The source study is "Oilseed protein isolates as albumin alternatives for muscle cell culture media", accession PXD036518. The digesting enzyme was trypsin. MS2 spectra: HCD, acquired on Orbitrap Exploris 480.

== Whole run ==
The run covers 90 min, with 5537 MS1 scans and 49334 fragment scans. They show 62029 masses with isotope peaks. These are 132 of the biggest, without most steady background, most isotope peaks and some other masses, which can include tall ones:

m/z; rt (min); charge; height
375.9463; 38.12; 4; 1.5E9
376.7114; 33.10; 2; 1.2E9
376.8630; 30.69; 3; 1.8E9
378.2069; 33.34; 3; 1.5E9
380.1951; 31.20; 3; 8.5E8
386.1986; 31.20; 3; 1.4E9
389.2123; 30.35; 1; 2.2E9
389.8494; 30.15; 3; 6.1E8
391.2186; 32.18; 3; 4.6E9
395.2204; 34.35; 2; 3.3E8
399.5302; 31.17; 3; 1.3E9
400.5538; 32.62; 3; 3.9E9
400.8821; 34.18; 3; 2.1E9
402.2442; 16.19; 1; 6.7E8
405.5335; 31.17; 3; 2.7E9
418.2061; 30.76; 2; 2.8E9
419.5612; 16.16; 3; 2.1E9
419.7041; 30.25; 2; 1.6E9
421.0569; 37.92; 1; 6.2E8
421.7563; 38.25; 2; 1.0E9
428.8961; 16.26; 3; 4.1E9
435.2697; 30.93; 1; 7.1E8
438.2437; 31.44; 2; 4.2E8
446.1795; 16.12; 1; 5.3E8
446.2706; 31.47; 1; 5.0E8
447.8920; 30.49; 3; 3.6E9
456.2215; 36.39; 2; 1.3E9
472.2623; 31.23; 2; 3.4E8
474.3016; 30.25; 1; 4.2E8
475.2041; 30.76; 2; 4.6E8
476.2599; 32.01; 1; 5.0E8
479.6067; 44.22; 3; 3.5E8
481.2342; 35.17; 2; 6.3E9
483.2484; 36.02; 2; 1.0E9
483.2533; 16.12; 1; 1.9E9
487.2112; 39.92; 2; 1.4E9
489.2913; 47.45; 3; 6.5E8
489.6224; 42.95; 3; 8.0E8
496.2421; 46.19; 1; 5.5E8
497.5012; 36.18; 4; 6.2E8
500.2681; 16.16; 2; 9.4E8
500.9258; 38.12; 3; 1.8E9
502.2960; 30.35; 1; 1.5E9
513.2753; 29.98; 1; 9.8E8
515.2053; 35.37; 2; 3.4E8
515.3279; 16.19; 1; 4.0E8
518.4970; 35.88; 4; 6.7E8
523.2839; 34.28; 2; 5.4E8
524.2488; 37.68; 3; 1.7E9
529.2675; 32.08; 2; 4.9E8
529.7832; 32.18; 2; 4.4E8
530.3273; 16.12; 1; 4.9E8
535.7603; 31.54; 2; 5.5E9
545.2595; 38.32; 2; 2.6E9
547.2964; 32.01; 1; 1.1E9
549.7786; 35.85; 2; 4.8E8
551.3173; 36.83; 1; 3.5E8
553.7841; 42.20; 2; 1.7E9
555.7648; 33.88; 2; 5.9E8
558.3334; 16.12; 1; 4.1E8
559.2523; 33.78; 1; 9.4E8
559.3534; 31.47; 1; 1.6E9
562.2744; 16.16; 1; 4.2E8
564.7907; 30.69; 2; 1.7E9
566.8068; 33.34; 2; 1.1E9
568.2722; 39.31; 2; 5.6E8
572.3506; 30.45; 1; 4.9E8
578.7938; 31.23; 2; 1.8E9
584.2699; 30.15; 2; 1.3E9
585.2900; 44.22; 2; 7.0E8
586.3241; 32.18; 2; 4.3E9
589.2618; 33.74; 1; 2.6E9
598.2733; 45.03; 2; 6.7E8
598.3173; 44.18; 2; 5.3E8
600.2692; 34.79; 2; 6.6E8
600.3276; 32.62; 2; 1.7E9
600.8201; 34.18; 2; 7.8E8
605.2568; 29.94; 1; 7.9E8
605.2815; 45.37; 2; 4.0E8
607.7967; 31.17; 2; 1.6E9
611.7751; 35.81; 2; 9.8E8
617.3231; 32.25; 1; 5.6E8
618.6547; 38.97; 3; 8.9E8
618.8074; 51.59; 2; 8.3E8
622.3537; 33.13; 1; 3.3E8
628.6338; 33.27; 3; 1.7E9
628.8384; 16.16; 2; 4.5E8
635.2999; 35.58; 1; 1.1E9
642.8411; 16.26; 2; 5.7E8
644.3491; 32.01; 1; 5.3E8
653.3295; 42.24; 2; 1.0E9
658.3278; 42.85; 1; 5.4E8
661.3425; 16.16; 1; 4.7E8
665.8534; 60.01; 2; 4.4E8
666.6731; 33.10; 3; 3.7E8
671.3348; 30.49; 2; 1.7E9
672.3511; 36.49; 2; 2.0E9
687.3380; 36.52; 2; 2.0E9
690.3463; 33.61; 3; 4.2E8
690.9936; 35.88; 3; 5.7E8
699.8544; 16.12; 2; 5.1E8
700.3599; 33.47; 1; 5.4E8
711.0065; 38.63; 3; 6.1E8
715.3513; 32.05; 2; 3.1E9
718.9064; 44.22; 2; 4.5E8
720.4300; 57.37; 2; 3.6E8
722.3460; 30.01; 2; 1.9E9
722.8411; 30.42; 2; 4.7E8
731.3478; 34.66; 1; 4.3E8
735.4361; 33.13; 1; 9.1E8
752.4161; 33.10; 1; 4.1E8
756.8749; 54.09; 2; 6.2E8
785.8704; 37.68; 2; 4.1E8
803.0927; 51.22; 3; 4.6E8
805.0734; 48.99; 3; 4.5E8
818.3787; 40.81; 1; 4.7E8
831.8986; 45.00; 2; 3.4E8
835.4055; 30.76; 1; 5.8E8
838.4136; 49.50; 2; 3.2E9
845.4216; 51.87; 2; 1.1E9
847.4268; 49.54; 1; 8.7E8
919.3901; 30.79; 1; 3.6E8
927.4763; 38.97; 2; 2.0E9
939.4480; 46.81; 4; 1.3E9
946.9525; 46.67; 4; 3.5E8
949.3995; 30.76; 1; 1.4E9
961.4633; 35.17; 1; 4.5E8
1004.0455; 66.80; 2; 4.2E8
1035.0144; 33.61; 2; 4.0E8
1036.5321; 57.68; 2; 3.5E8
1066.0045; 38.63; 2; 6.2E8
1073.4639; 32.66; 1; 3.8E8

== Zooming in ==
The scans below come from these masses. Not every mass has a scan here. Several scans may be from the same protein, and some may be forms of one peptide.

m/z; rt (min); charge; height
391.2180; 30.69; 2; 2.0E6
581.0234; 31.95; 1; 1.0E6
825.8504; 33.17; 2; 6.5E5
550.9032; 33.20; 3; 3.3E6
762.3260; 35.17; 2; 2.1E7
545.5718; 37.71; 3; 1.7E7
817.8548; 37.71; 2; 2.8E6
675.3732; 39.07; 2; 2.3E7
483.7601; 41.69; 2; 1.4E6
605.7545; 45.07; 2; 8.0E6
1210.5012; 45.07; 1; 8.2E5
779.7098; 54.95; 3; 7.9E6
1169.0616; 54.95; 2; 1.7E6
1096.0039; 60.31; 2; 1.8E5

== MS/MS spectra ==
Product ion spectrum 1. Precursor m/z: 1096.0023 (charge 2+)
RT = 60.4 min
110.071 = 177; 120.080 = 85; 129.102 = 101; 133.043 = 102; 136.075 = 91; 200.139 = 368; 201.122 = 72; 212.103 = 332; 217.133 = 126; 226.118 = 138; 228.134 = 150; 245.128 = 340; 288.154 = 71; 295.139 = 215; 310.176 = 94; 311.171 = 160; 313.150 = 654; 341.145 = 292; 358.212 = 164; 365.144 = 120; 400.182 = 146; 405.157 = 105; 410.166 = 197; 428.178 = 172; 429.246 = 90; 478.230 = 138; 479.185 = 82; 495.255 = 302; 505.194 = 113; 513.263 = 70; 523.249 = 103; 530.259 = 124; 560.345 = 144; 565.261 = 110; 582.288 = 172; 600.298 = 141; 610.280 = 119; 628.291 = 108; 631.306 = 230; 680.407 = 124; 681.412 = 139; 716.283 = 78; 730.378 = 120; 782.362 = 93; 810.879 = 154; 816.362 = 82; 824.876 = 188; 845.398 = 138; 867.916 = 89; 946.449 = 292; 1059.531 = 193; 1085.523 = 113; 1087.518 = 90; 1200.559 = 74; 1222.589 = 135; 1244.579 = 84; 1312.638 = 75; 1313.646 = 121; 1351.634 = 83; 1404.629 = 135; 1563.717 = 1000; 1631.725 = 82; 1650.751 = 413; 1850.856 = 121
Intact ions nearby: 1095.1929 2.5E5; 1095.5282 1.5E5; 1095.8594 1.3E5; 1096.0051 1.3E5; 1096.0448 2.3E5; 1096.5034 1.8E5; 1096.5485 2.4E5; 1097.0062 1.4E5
Matched peaks: 310.176: y2 +YK, 530.259: y4 +GY, 631.306: y5 +T, 730.378: y6 +V, 845.398: y7 +D, 946.449: y8 +T, 1059.531: y9 +I, 1222.589: y10 +Y, 1351.634: y11 +E, 1563.717: y13 +PD, 782.362: y13²⁺, 1650.751: y14 +S, 1850.856: y16 +SL, 341.145: b4, 428.178: b5 +S, 628.291: b7 +LS, 129.102: y1-H2O, 410.166: b5-H2O, 523.249: b6-H2O, 610.280: b7-H2O, 313.150: a4, 400.182: a5, 600.298: a7, 288.154: int. SLS, 505.194: int. PDEY, 136.075: imm(Y)
Suggested sequence: S[-18.0106]DGVSLSPDEYITDVTGYYK [55%]; or SD[-18.0106]GVSLSPDEYITDVTGYYK [30%]
The peaks do not settle the modification site.

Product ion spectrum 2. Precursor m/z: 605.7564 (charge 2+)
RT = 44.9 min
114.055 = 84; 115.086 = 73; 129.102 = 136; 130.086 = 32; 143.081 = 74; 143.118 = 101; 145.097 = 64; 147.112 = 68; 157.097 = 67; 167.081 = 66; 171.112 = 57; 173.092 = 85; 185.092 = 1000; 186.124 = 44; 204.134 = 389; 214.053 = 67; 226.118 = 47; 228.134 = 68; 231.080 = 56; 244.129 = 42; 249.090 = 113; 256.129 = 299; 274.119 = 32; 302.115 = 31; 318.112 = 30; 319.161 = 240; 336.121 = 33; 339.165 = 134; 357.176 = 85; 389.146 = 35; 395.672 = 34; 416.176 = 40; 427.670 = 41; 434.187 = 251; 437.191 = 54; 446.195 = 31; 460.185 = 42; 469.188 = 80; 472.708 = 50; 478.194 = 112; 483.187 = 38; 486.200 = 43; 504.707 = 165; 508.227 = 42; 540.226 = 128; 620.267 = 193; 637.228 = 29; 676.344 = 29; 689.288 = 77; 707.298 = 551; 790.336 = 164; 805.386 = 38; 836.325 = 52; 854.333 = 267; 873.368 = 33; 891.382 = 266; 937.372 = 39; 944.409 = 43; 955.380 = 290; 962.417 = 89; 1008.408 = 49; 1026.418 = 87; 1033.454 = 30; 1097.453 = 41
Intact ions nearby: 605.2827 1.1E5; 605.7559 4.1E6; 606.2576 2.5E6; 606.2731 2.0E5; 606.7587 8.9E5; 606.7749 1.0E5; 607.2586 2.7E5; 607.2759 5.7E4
Matched peaks: 147.112: y1 +K, 204.134: y2 +G, 319.161: y3 +D, 434.187: y4 +D, 620.267: y5 +W, 707.298: y6 +S, 854.333: y7 +M[+15.9949], 427.670: y7²⁺, 955.380: y8 +T, 478.194: y8²⁺, 1026.418: y9 +A, 1097.453: y10 +A, 114.055: b1 +[+42.0106]-A, 185.092: b2 +A, 256.129: b3 +A, 357.176: b4 +T, 129.102: y1-H2O, 130.086: y1-NH3, 186.124: y2-H2O, 416.176: y4-H2O, 689.288: y6-H2O, 790.336: y7-CH4SO, 836.325: y7-H2O, 395.672: y7-CH4SO²⁺, 891.382: y8-CH4SO, 937.372: y8-H2O, 446.195: y8-CH4SO²⁺, 469.188: y8-H2O²⁺, 962.417: y9-CH4SO, 1008.408: y9-H2O, 504.707: y9-H2O²⁺, 1033.454: y10-CH4SO, 540.226: y10-H2O²⁺, 167.081: b2-H2O, 339.165: b4-H2O, 486.200: b5-H2O, 157.097: a2, 228.134: a3, 115.086: int. AA-CO, 143.081: int. AA, 145.097: int. AT-CO, 173.092: int. AT, 226.118: int. AAT-H2O, 231.080: int. TM[+15.9949]-H2O, 244.129: int. AAT, 249.090: int. TM[+15.9949], 274.119: int. SW, 302.115: int. WD, 318.112: int. TM[+15.9949]S-H2O, 336.121: int. TM[+15.9949]S, 389.146: int. SWD
Suggested sequence: [+42.0106]-AAATM[+15.9949]SWDDGK [99%]

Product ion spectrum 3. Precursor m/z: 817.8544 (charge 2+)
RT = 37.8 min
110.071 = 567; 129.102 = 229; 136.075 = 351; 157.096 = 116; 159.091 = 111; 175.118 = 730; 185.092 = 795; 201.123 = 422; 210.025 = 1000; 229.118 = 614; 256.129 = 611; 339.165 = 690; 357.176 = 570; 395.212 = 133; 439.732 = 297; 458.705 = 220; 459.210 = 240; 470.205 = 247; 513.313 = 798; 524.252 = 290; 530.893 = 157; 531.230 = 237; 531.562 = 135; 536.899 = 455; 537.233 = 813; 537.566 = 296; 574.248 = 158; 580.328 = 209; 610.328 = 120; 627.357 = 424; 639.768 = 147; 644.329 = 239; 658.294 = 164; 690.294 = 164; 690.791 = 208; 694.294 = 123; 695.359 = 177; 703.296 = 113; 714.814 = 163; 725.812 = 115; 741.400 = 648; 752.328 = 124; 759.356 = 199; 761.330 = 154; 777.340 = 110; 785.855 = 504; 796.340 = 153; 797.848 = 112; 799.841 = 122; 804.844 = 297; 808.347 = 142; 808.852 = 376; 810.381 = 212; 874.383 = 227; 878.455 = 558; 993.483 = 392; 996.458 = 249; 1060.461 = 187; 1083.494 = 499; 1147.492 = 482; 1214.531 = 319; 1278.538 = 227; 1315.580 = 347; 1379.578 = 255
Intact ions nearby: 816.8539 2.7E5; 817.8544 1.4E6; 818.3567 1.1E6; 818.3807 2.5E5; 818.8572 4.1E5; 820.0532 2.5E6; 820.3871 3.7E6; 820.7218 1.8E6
Relative to scan 2, the neutral mass is about 424.20 Da heavier. The peaks in common include that scan's b2, b3 and b4. Shifted by that mass, divided by the ion's charge: that scan's y7 to 1278.538 (y10 here), y7²⁺ to 639.768 (y10²⁺ here), y8 to 1379.578 (y11 here), y8²⁺ to 690.294 (y11²⁺ here).
Matched peaks: 175.118: y1 +R, 459.210: y3 +HM[+15.9949], 644.329: y5 +GK, 759.356: y6 +D, 874.383: y7 +D, 1060.461: y8 +W, 1147.492: y9 +S, 574.248: y9²⁺, 1278.538: y10 +M, 639.768: y10²⁺, 1379.578: y11 +T, 690.294: y11²⁺, 725.812: y12²⁺ +A, 185.092: b2 +[+42.0106]-AA, 256.129: b3 +A, 357.176: b4 +T, 761.330: b7 +MSW, 395.212: y3-CH4SO, 580.328: y5-CH4SO, 695.359: y6-CH4SO, 810.381: y7-CH4SO, 996.458: y8-CH4SO, 1083.494: y9-CH4SO, 1214.531: y10-CH4SO, 1315.580: y11-CH4SO, 658.294: y11-CH4SO²⁺, 752.328: y13-H2O²⁺, 339.165: b4-H2O, 470.205: b5-H2O, 157.096: a2, 785.855: prec-CH4SO²⁺, 808.852: prec-H2O²⁺, 110.071: imm(H), 159.091: imm(W), 690.791: y11²⁺+i
Suggested sequence: [+42.0106]-AAATMSWDDGKHM[+15.9949]R [99%]

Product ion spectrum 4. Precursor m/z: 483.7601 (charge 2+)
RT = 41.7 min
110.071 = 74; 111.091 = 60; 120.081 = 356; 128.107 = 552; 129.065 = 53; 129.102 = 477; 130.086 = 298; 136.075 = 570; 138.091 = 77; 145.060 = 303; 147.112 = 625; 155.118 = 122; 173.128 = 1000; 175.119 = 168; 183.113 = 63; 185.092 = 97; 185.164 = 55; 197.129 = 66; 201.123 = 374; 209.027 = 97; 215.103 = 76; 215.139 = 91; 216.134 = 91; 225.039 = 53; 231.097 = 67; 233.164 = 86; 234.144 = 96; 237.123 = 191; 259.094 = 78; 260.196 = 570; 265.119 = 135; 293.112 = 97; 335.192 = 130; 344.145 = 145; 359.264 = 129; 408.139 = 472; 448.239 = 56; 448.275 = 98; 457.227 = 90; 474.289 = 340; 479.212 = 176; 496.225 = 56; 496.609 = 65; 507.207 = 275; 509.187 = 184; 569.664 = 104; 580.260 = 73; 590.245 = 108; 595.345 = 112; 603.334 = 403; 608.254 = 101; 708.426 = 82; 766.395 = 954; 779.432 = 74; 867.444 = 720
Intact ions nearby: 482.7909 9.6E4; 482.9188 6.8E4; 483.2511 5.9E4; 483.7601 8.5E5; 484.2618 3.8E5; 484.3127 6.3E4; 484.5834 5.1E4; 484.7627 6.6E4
Matched peaks: 147.112: y1 +K, 260.196: y2 +I, 359.264: y3 +V, 474.289: y4 +D, 603.334: y5 +E, 766.395: y6 +Y, 867.444: y7 +T, 201.123: b2 +VT, 608.254: b5 +YED, 129.102: y1-H2O, 130.086: y1-NH3, 183.113: b2-H2O, 590.245: b5-H2O, 173.128: a2, 580.260: a5, 215.103: int. DV, 237.123: int. TY-CO, 265.119: int. TY, 293.112: int. YE, 344.145: int. EDV, 408.139: int. YED, 457.227: int. EDVI, 507.207: int. YEDV, 509.187: int. TYED, 136.075: imm(Y)
Suggested sequence: VTYEDVIK [99%]

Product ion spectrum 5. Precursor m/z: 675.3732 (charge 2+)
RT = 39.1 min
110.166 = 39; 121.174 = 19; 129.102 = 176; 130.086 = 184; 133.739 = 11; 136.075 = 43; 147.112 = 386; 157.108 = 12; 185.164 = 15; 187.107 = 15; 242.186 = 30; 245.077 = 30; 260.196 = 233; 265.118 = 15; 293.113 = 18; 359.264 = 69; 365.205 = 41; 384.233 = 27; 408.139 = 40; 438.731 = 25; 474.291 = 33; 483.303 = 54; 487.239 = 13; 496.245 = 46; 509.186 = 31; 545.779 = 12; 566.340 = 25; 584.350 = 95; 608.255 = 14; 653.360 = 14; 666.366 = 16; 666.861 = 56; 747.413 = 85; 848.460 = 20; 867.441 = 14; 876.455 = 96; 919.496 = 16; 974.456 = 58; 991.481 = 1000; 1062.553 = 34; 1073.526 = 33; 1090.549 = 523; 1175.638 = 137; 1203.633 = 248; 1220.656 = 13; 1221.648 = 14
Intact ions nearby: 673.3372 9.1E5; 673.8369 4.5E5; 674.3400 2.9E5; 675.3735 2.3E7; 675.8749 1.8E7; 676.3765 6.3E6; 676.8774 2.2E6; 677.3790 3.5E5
Compared with scan 4, the neutral mass is about 383.23 Da heavier. Shared peaks include that scan's y1, y2, y3, y4 and y7. Shifted by that mass: that scan's b2 to 584.350 (b5 here), b5 to 991.481 (b8 here).
Matched peaks: 147.112: y1 +K, 260.196: y2 +I, 359.264: y3 +V, 474.291: y4 +D, 867.441: y7 +TYE, 384.233: b3 +RVQ, 483.303: b4 +V, 584.350: b5 +T, 747.413: b6 +Y, 876.455: b7 +E, 438.731: b7²⁺, 991.481: b8 +D, 496.245: b8²⁺, 1090.549: b9 +V, 545.779: b9²⁺, 1203.633: b10 +I, 129.102: y1-H2O, 130.086: y1-NH3, 242.186: y2-H2O, 566.340: b5-H2O, 365.205: b6-H2O²⁺, 974.456: b8-NH3, 487.239: b8-H2O²⁺, 1073.526: b9-NH3, 848.460: a7, 1062.553: a9, 1175.638: a10, 666.366: prec-H2O²⁺, 666.861: prec-NH3²⁺, 245.077: int. ED, 265.118: int. TY, 293.113: int. YE, 408.139: int. YED, 509.186: int. TYED, 136.075: imm(Y)
Suggested sequence: RVQVTYEDVIK [99%]

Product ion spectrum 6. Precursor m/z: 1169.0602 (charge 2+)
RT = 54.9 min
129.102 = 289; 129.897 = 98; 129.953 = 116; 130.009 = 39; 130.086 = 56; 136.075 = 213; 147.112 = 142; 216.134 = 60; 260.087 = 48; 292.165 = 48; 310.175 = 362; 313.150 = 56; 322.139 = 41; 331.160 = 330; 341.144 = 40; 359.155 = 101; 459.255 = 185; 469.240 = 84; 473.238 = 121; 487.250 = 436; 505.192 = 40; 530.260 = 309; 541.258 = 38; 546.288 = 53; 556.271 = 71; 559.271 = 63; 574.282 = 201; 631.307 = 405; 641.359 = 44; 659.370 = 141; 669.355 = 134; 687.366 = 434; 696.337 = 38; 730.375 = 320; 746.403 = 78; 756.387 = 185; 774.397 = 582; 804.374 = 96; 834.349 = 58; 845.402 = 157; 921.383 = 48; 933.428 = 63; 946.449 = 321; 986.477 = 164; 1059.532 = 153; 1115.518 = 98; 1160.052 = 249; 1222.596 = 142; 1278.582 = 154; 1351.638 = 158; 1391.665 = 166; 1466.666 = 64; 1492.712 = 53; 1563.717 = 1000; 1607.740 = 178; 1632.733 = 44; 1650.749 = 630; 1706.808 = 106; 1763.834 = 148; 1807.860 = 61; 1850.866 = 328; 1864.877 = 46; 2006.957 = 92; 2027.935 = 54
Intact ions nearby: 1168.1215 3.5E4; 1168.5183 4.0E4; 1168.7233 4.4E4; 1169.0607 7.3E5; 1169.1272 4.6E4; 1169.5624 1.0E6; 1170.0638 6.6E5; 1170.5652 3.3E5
Matched peaks: 147.112: y1 +K, 310.175: y2 +Y, 473.238: y3 +Y, 530.260: y4 +G, 631.307: y5 +T, 730.375: y6 +V, 845.402: y7 +D, 946.449: y8 +T, 1059.532: y9 +I, 1222.596: y10 +Y, 1351.638: y11 +E, 1466.666: y12 +D, 1563.717: y13 +P, 1650.749: y14 +S, 1763.834: y15 +L, 1850.866: y16 +S, 2006.957: y18 +GV, 216.134: b2 +KS, 331.160: b3 +D, 487.250: b5 +GV, 574.282: b6 +S, 687.366: b7 +L, 774.397: b8 +S, 986.477: b10 +PD, 1115.518: b11 +E, 1278.582: b12 +Y, 1391.665: b13 +I, 696.337: b13²⁺, 1492.712: b14 +T, 1607.740: b15 +D, 804.374: b15²⁺, 1706.808: b16 +V, 1807.860: b17 +T, 1864.877: b18 +G, 2027.935: b19 +Y, 129.102: y1-H2O, 130.086: y1-NH3, 292.165: y2-H2O, 1632.733: y14-H2O, 313.150: b3-H2O, 469.240: b5-H2O, 556.271: b6-H2O, 669.355: b7-H2O, 756.387: b8-H2O, 459.255: a5, 546.288: a6, 659.370: a7, 746.403: a8, 1160.052: prec-H2O²⁺, 260.087: int. SDG, 322.139: int. TGY, 359.155: int. SDGV, 505.192: int. PDEY, 136.075: imm(Y)
Suggested sequence: KSDGVSLSPDEYITDVTGYYK [99%]

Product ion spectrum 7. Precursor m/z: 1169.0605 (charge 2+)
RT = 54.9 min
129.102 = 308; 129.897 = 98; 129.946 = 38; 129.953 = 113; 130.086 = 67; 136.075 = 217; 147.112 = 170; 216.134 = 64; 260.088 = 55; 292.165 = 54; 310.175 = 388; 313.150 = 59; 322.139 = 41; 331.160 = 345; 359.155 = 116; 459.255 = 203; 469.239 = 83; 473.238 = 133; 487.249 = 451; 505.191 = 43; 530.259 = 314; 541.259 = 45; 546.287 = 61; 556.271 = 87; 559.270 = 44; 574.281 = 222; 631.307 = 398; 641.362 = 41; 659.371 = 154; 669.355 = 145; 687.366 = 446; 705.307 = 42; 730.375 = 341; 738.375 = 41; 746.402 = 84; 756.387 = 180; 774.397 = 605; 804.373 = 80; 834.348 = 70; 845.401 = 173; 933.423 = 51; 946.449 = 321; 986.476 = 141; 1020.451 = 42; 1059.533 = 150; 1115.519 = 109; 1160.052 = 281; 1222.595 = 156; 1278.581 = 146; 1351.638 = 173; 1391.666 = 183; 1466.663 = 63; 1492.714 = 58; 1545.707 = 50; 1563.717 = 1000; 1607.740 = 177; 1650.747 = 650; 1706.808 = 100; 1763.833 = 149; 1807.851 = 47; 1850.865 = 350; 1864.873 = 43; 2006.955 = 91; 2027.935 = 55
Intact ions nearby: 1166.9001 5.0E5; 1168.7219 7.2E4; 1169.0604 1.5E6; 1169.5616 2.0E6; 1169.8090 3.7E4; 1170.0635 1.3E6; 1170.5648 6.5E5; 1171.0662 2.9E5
Same precursor as scan 6 and at about the same time. Recurring here: scan 6's y10, y11, y12, y13, y14, y15, y16 and y18.
Matched peaks: 147.112: y1 +K, 310.175: y2 +Y, 473.238: y3 +Y, 530.259: y4 +G, 631.307: y5 +T, 730.375: y6 +V, 845.401: y7 +D, 946.449: y8 +T, 1059.533: y9 +I, 1222.595: y10 +Y, 1351.638: y11 +E, 1466.663: y12 +D, 1563.717: y13 +P, 1650.747: y14 +S, 1763.833: y15 +L, 1850.865: y16 +S, 2006.955: y18 +GV, 216.134: b2 +KS, 331.160: b3 +D, 487.249: b5 +GV, 574.281: b6 +S, 687.366: b7 +L, 774.397: b8 +S, 986.476: b10 +PD, 1115.519: b11 +E, 1278.581: b12 +Y, 1391.666: b13 +I, 1492.714: b14 +T, 1607.740: b15 +D, 804.373: b15²⁺, 1706.808: b16 +V, 1807.851: b17 +T, 1864.873: b18 +G, 2027.935: b19 +Y, 129.102: y1-H2O, 130.086: y1-NH3, 292.165: y2-H2O, 1545.707: y13-H2O, 313.150: b3-H2O, 469.239: b5-H2O, 556.271: b6-H2O, 669.355: b7-H2O, 756.387: b8-H2O, 459.255: a5, 546.287: a6, 659.371: a7, 746.402: a8, 1160.052: prec-H2O²⁺, 260.088: int. SDG, 322.139: int. TGY, 359.155: int. SDGV, 505.191: int. PDEY, 136.075: imm(Y)
Suggested sequence: KSDGVSLSPDEYITDVTGYYK [99%]

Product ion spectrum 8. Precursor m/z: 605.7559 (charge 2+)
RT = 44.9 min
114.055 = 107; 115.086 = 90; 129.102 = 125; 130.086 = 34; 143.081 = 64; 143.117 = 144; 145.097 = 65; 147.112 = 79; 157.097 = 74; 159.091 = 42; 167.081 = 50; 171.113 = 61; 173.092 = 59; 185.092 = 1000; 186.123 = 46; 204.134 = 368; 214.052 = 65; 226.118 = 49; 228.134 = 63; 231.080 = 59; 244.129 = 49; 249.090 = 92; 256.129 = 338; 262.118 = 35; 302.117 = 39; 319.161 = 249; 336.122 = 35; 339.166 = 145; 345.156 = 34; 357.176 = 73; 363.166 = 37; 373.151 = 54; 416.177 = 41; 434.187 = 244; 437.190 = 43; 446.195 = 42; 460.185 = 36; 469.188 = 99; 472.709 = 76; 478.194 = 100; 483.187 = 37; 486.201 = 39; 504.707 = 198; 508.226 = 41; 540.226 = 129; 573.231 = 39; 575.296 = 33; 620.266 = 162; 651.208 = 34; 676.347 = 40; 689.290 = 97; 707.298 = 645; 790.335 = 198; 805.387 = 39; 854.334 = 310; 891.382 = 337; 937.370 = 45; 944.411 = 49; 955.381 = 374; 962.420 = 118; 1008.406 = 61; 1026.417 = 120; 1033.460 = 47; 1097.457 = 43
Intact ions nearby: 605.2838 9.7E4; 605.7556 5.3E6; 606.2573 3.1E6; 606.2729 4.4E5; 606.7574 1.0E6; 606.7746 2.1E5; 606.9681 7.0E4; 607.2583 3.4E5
Same precursor as scan 2 and at about the same time. The peaks in common include scan 2's y4, y5, y6, y7, y8, y8²⁺, y9 and y10.
Matched peaks: 147.112: y1 +K, 204.134: y2 +G, 319.161: y3 +D, 434.187: y4 +D, 620.266: y5 +W, 707.298: y6 +S, 854.334: y7 +M[+15.9949], 955.381: y8 +T, 478.194: y8²⁺, 1026.417: y9 +A, 1097.457: y10 +A, 114.055: b1 +[+42.0106]-A, 185.092: b2 +A, 256.129: b3 +A, 357.176: b4 +T, 129.102: y1-H2O, 130.086: y1-NH3, 186.123: y2-H2O, 416.177: y4-H2O, 689.290: y6-H2O, 790.335: y7-CH4SO, 891.382: y8-CH4SO, 937.370: y8-H2O, 446.195: y8-CH4SO²⁺, 469.188: y8-H2O²⁺, 962.420: y9-CH4SO, 1008.406: y9-H2O, 504.707: y9-H2O²⁺, 1033.460: y10-CH4SO, 540.226: y10-H2O²⁺, 167.081: b2-H2O, 339.166: b4-H2O, 486.201: b5-H2O, 573.231: b6-H2O, 157.097: a2, 228.134: a3, 115.086: int. AA-CO, 143.081: int. AA, 145.097: int. AT-CO, 173.092: int. AT, 226.118: int. AAT-H2O, 231.080: int. TM[+15.9949]-H2O, 244.129: int. AAT, 249.090: int. TM[+15.9949], 336.122: int. TM[+15.9949]S, 159.091: imm(W)
Suggested sequence: [+42.0106]-AAATM[+15.9949]SWDDGK [99%]

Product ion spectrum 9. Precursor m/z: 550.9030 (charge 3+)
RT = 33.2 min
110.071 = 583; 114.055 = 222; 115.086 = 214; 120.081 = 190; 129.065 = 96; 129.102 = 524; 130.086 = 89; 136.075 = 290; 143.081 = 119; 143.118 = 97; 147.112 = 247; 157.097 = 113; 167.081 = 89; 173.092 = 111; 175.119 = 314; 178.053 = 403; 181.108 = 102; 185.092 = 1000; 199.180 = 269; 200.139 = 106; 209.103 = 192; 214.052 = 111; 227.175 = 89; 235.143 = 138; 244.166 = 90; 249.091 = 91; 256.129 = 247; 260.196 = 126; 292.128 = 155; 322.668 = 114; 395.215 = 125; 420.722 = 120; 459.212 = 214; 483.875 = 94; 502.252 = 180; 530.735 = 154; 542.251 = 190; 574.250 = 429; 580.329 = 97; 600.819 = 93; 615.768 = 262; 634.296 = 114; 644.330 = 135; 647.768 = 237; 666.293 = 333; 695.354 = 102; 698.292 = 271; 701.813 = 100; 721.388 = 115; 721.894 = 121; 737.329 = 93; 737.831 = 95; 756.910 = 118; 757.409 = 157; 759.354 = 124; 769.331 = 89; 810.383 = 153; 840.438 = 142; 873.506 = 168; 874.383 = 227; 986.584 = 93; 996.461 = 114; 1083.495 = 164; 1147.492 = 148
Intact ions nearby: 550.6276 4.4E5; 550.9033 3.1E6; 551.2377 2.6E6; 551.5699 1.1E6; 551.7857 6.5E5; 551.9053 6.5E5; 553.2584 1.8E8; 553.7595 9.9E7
Against scan 3, the neutral mass is about 15.99 Da heavier. The peaks in common include scan 3's b3, y1, y3, y5, y6, y7, y9 and y9²⁺. Shifted by that mass, divided by the ion's charge: that scan's y10²⁺ to 647.768, y11²⁺ to 698.292.
Matched peaks: 175.119: y1 +R, 459.212: y3 +HM[+15.9949], 644.330: y5 +GK, 322.668: y5²⁺, 759.354: y6 +D, 874.383: y7 +D, 530.735: y8²⁺ +W, 1147.492: y9 +S, 574.250: y9²⁺, 647.768: y10²⁺ +M[+15.9949], 698.292: y11²⁺ +T, 769.331: y13²⁺ +AA, 114.055: b1 +[+42.0106]-A, 185.092: b2 +A, 256.129: b3 +A, 395.215: y3-CH4SO, 580.329: y5-CH4SO, 695.354: y6-CH4SO, 810.383: y7-CH4SO, 996.461: y8-CH4SO, 1083.495: y9-CH4SO, 542.251: y9-CH4SO²⁺, 615.768: y10-CH4SO²⁺, 666.293: y11-CH4SO²⁺, 737.329: y13-CH4SO²⁺, 167.081: b2-H2O, 157.097: a2, 110.071: imm(H), 737.831: y13-CH4SO²⁺+i
Suggested sequence: [+42.0106]-AAATM[+15.9949]SWDDGKHM[+15.9949]R [99%]

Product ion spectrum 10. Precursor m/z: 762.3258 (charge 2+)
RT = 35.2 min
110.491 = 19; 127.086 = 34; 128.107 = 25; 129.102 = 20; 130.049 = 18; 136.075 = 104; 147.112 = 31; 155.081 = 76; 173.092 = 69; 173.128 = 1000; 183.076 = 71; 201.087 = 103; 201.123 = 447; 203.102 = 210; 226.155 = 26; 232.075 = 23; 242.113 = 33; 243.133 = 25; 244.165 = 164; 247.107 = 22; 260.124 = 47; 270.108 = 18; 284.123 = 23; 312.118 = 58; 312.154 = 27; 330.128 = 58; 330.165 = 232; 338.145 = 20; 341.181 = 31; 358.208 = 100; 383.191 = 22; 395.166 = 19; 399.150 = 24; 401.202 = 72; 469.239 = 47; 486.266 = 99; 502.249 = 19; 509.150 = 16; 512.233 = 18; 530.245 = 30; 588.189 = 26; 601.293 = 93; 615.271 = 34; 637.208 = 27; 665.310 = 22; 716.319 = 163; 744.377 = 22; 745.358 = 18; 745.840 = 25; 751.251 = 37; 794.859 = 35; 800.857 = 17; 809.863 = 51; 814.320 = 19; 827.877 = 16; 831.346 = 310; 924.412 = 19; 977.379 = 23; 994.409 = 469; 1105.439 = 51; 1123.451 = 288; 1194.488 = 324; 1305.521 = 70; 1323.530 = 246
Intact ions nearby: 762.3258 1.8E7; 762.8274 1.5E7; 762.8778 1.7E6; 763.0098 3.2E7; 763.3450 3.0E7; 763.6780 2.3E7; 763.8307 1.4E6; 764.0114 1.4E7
Matched peaks: 147.112: y1 +K, 244.165: y2 +P, 358.208: y3 +N, 486.266: y4 +Q, 601.293: y5 +D, 716.319: y6 +D, 831.346: y7 +D, 994.409: y8 +Y, 1123.451: y9 +E, 1194.488: y10 +A, 1323.530: y11 +E, 201.123: b2 +SI, 330.165: b3 +E, 401.202: b4 +A, 530.245: b5 +E, 129.102: y1-H2O, 226.155: y2-H2O, 341.181: y3-NH3, 469.239: y4-NH3, 814.320: y7-NH3, 977.379: y8-NH3, 1105.439: y9-H2O, 1305.521: y11-H2O, 312.154: b3-H2O, 383.191: b4-H2O, 512.233: b5-H2O, 173.128: a2, 502.249: a5, 173.092: int. EA-CO, 183.076: int. EA-H2O, 201.087: int. EA, 243.133: int. IE, 312.118: int. EAE-H2O, 330.128: int. EAE, 509.150: int. YDDD, 136.075: imm(Y)
Suggested sequence: SIEAEYDDDQNPK [99%]

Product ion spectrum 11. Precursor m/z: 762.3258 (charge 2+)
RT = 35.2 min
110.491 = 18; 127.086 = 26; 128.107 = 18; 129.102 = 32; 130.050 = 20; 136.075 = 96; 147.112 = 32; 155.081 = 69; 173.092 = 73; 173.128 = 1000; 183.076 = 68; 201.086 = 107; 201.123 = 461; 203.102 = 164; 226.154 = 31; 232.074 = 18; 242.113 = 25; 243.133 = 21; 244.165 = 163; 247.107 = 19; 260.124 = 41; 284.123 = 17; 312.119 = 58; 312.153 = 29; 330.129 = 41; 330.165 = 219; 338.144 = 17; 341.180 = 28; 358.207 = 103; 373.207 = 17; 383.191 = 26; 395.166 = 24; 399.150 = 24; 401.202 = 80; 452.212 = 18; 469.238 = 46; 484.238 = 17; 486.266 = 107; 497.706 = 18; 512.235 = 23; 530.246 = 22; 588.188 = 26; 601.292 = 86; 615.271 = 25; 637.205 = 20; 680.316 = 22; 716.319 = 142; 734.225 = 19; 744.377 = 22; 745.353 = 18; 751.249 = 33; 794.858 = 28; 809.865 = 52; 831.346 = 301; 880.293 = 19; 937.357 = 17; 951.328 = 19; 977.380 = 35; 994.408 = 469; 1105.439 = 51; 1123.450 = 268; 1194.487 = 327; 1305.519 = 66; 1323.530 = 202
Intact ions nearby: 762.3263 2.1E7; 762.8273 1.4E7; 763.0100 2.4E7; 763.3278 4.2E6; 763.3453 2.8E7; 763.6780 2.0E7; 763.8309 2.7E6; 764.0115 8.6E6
Same precursor as scan 10 and at about the same time. Recurring here: scan 10's y4, y5, y6, y7, y8, y9, y10 and y11.
Matched peaks: 147.112: y1 +K, 244.165: y2 +P, 358.207: y3 +N, 486.266: y4 +Q, 601.292: y5 +D, 716.319: y6 +D, 831.346: y7 +D, 994.408: y8 +Y, 497.706: y8²⁺, 1123.450: y9 +E, 1194.487: y10 +A, 1323.530: y11 +E, 201.123: b2 +SI, 330.165: b3 +E, 401.202: b4 +A, 530.246: b5 +E, 129.102: y1-H2O, 226.154: y2-H2O, 341.180: y3-NH3, 469.238: y4-NH3, 977.380: y8-NH3, 1105.439: y9-H2O, 1305.519: y11-H2O, 312.153: b3-H2O, 383.191: b4-H2O, 512.235: b5-H2O, 173.128: a2, 373.207: a4, 173.092: int. EA-CO, 183.076: int. EA-H2O, 201.086: int. EA, 243.133: int. IE, 312.119: int. EAE-H2O, 330.129: int. EAE, 136.075: imm(Y)
Suggested sequence: SIEAEYDDDQNPK [99%]

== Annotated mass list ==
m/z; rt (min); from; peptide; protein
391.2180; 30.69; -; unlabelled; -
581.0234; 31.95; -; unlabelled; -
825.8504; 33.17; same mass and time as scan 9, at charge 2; [+42.0106]-AAATM[+15.9949]SWDDGKHM[+15.9949]R; Jacalin-type lectin domain-containing protein (A0ABQ8ENJ6)
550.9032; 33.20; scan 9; [+42.0106]-AAATM[+15.9949]SWDDGKHM[+15.9949]R; Jacalin-type lectin domain-containing protein (A0ABQ8ENJ6)
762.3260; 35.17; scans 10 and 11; SIEAEYDDDQNPK; Jacalin-type lectin domain-containing protein (A0ABQ8ENJ6)
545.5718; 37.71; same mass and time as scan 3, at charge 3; [+42.0106]-AAATMSWDDGKHM[+15.9949]R; Jacalin-type lectin domain-containing protein (A0ABQ8ENJ6)
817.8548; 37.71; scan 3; [+42.0106]-AAATMSWDDGKHM[+15.9949]R; Jacalin-type lectin domain-containing protein (A0ABQ8ENJ6)
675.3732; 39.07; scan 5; RVQVTYEDVIK; Jacalin-type lectin domain-containing protein (A0ABQ8ENJ6)
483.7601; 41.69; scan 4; VTYEDVIK; Jacalin-type lectin domain-containing protein (A0ABQ8ENJ6)
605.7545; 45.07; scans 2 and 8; [+42.0106]-AAATM[+15.9949]SWDDGK; Jacalin-type lectin domain-containing protein (A0ABQ8ENJ6)
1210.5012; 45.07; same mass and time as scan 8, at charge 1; [+42.0106]-AAATM[+15.9949]SWDDGK; Jacalin-type lectin domain-containing protein (A0ABQ8ENJ6)
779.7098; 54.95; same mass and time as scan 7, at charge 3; KSDGVSLSPDEYITDVTGYYK; Jacalin-type lectin domain-containing protein (A0ABQ8ENJ6)
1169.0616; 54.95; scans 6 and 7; KSDGVSLSPDEYITDVTGYYK; Jacalin-type lectin domain-containing protein (A0ABQ8ENJ6)
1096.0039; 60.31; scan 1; S[-18.0106]DGVSLSPDEYITDVTGYYK (site uncertain); Jacalin-type lectin domain-containing protein (A0ABQ8ENJ6)

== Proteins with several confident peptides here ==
- Scans 1, 2, 3, 4, 5, 6, 7, 8, 9, 10 and 11: 7 peptides of Jacalin-type lectin domain-containing protein (HID58_002894, A0ABQ8ENJ6). These scans cover residues 2-15, 18-41 and 49-69 of its 460 residues.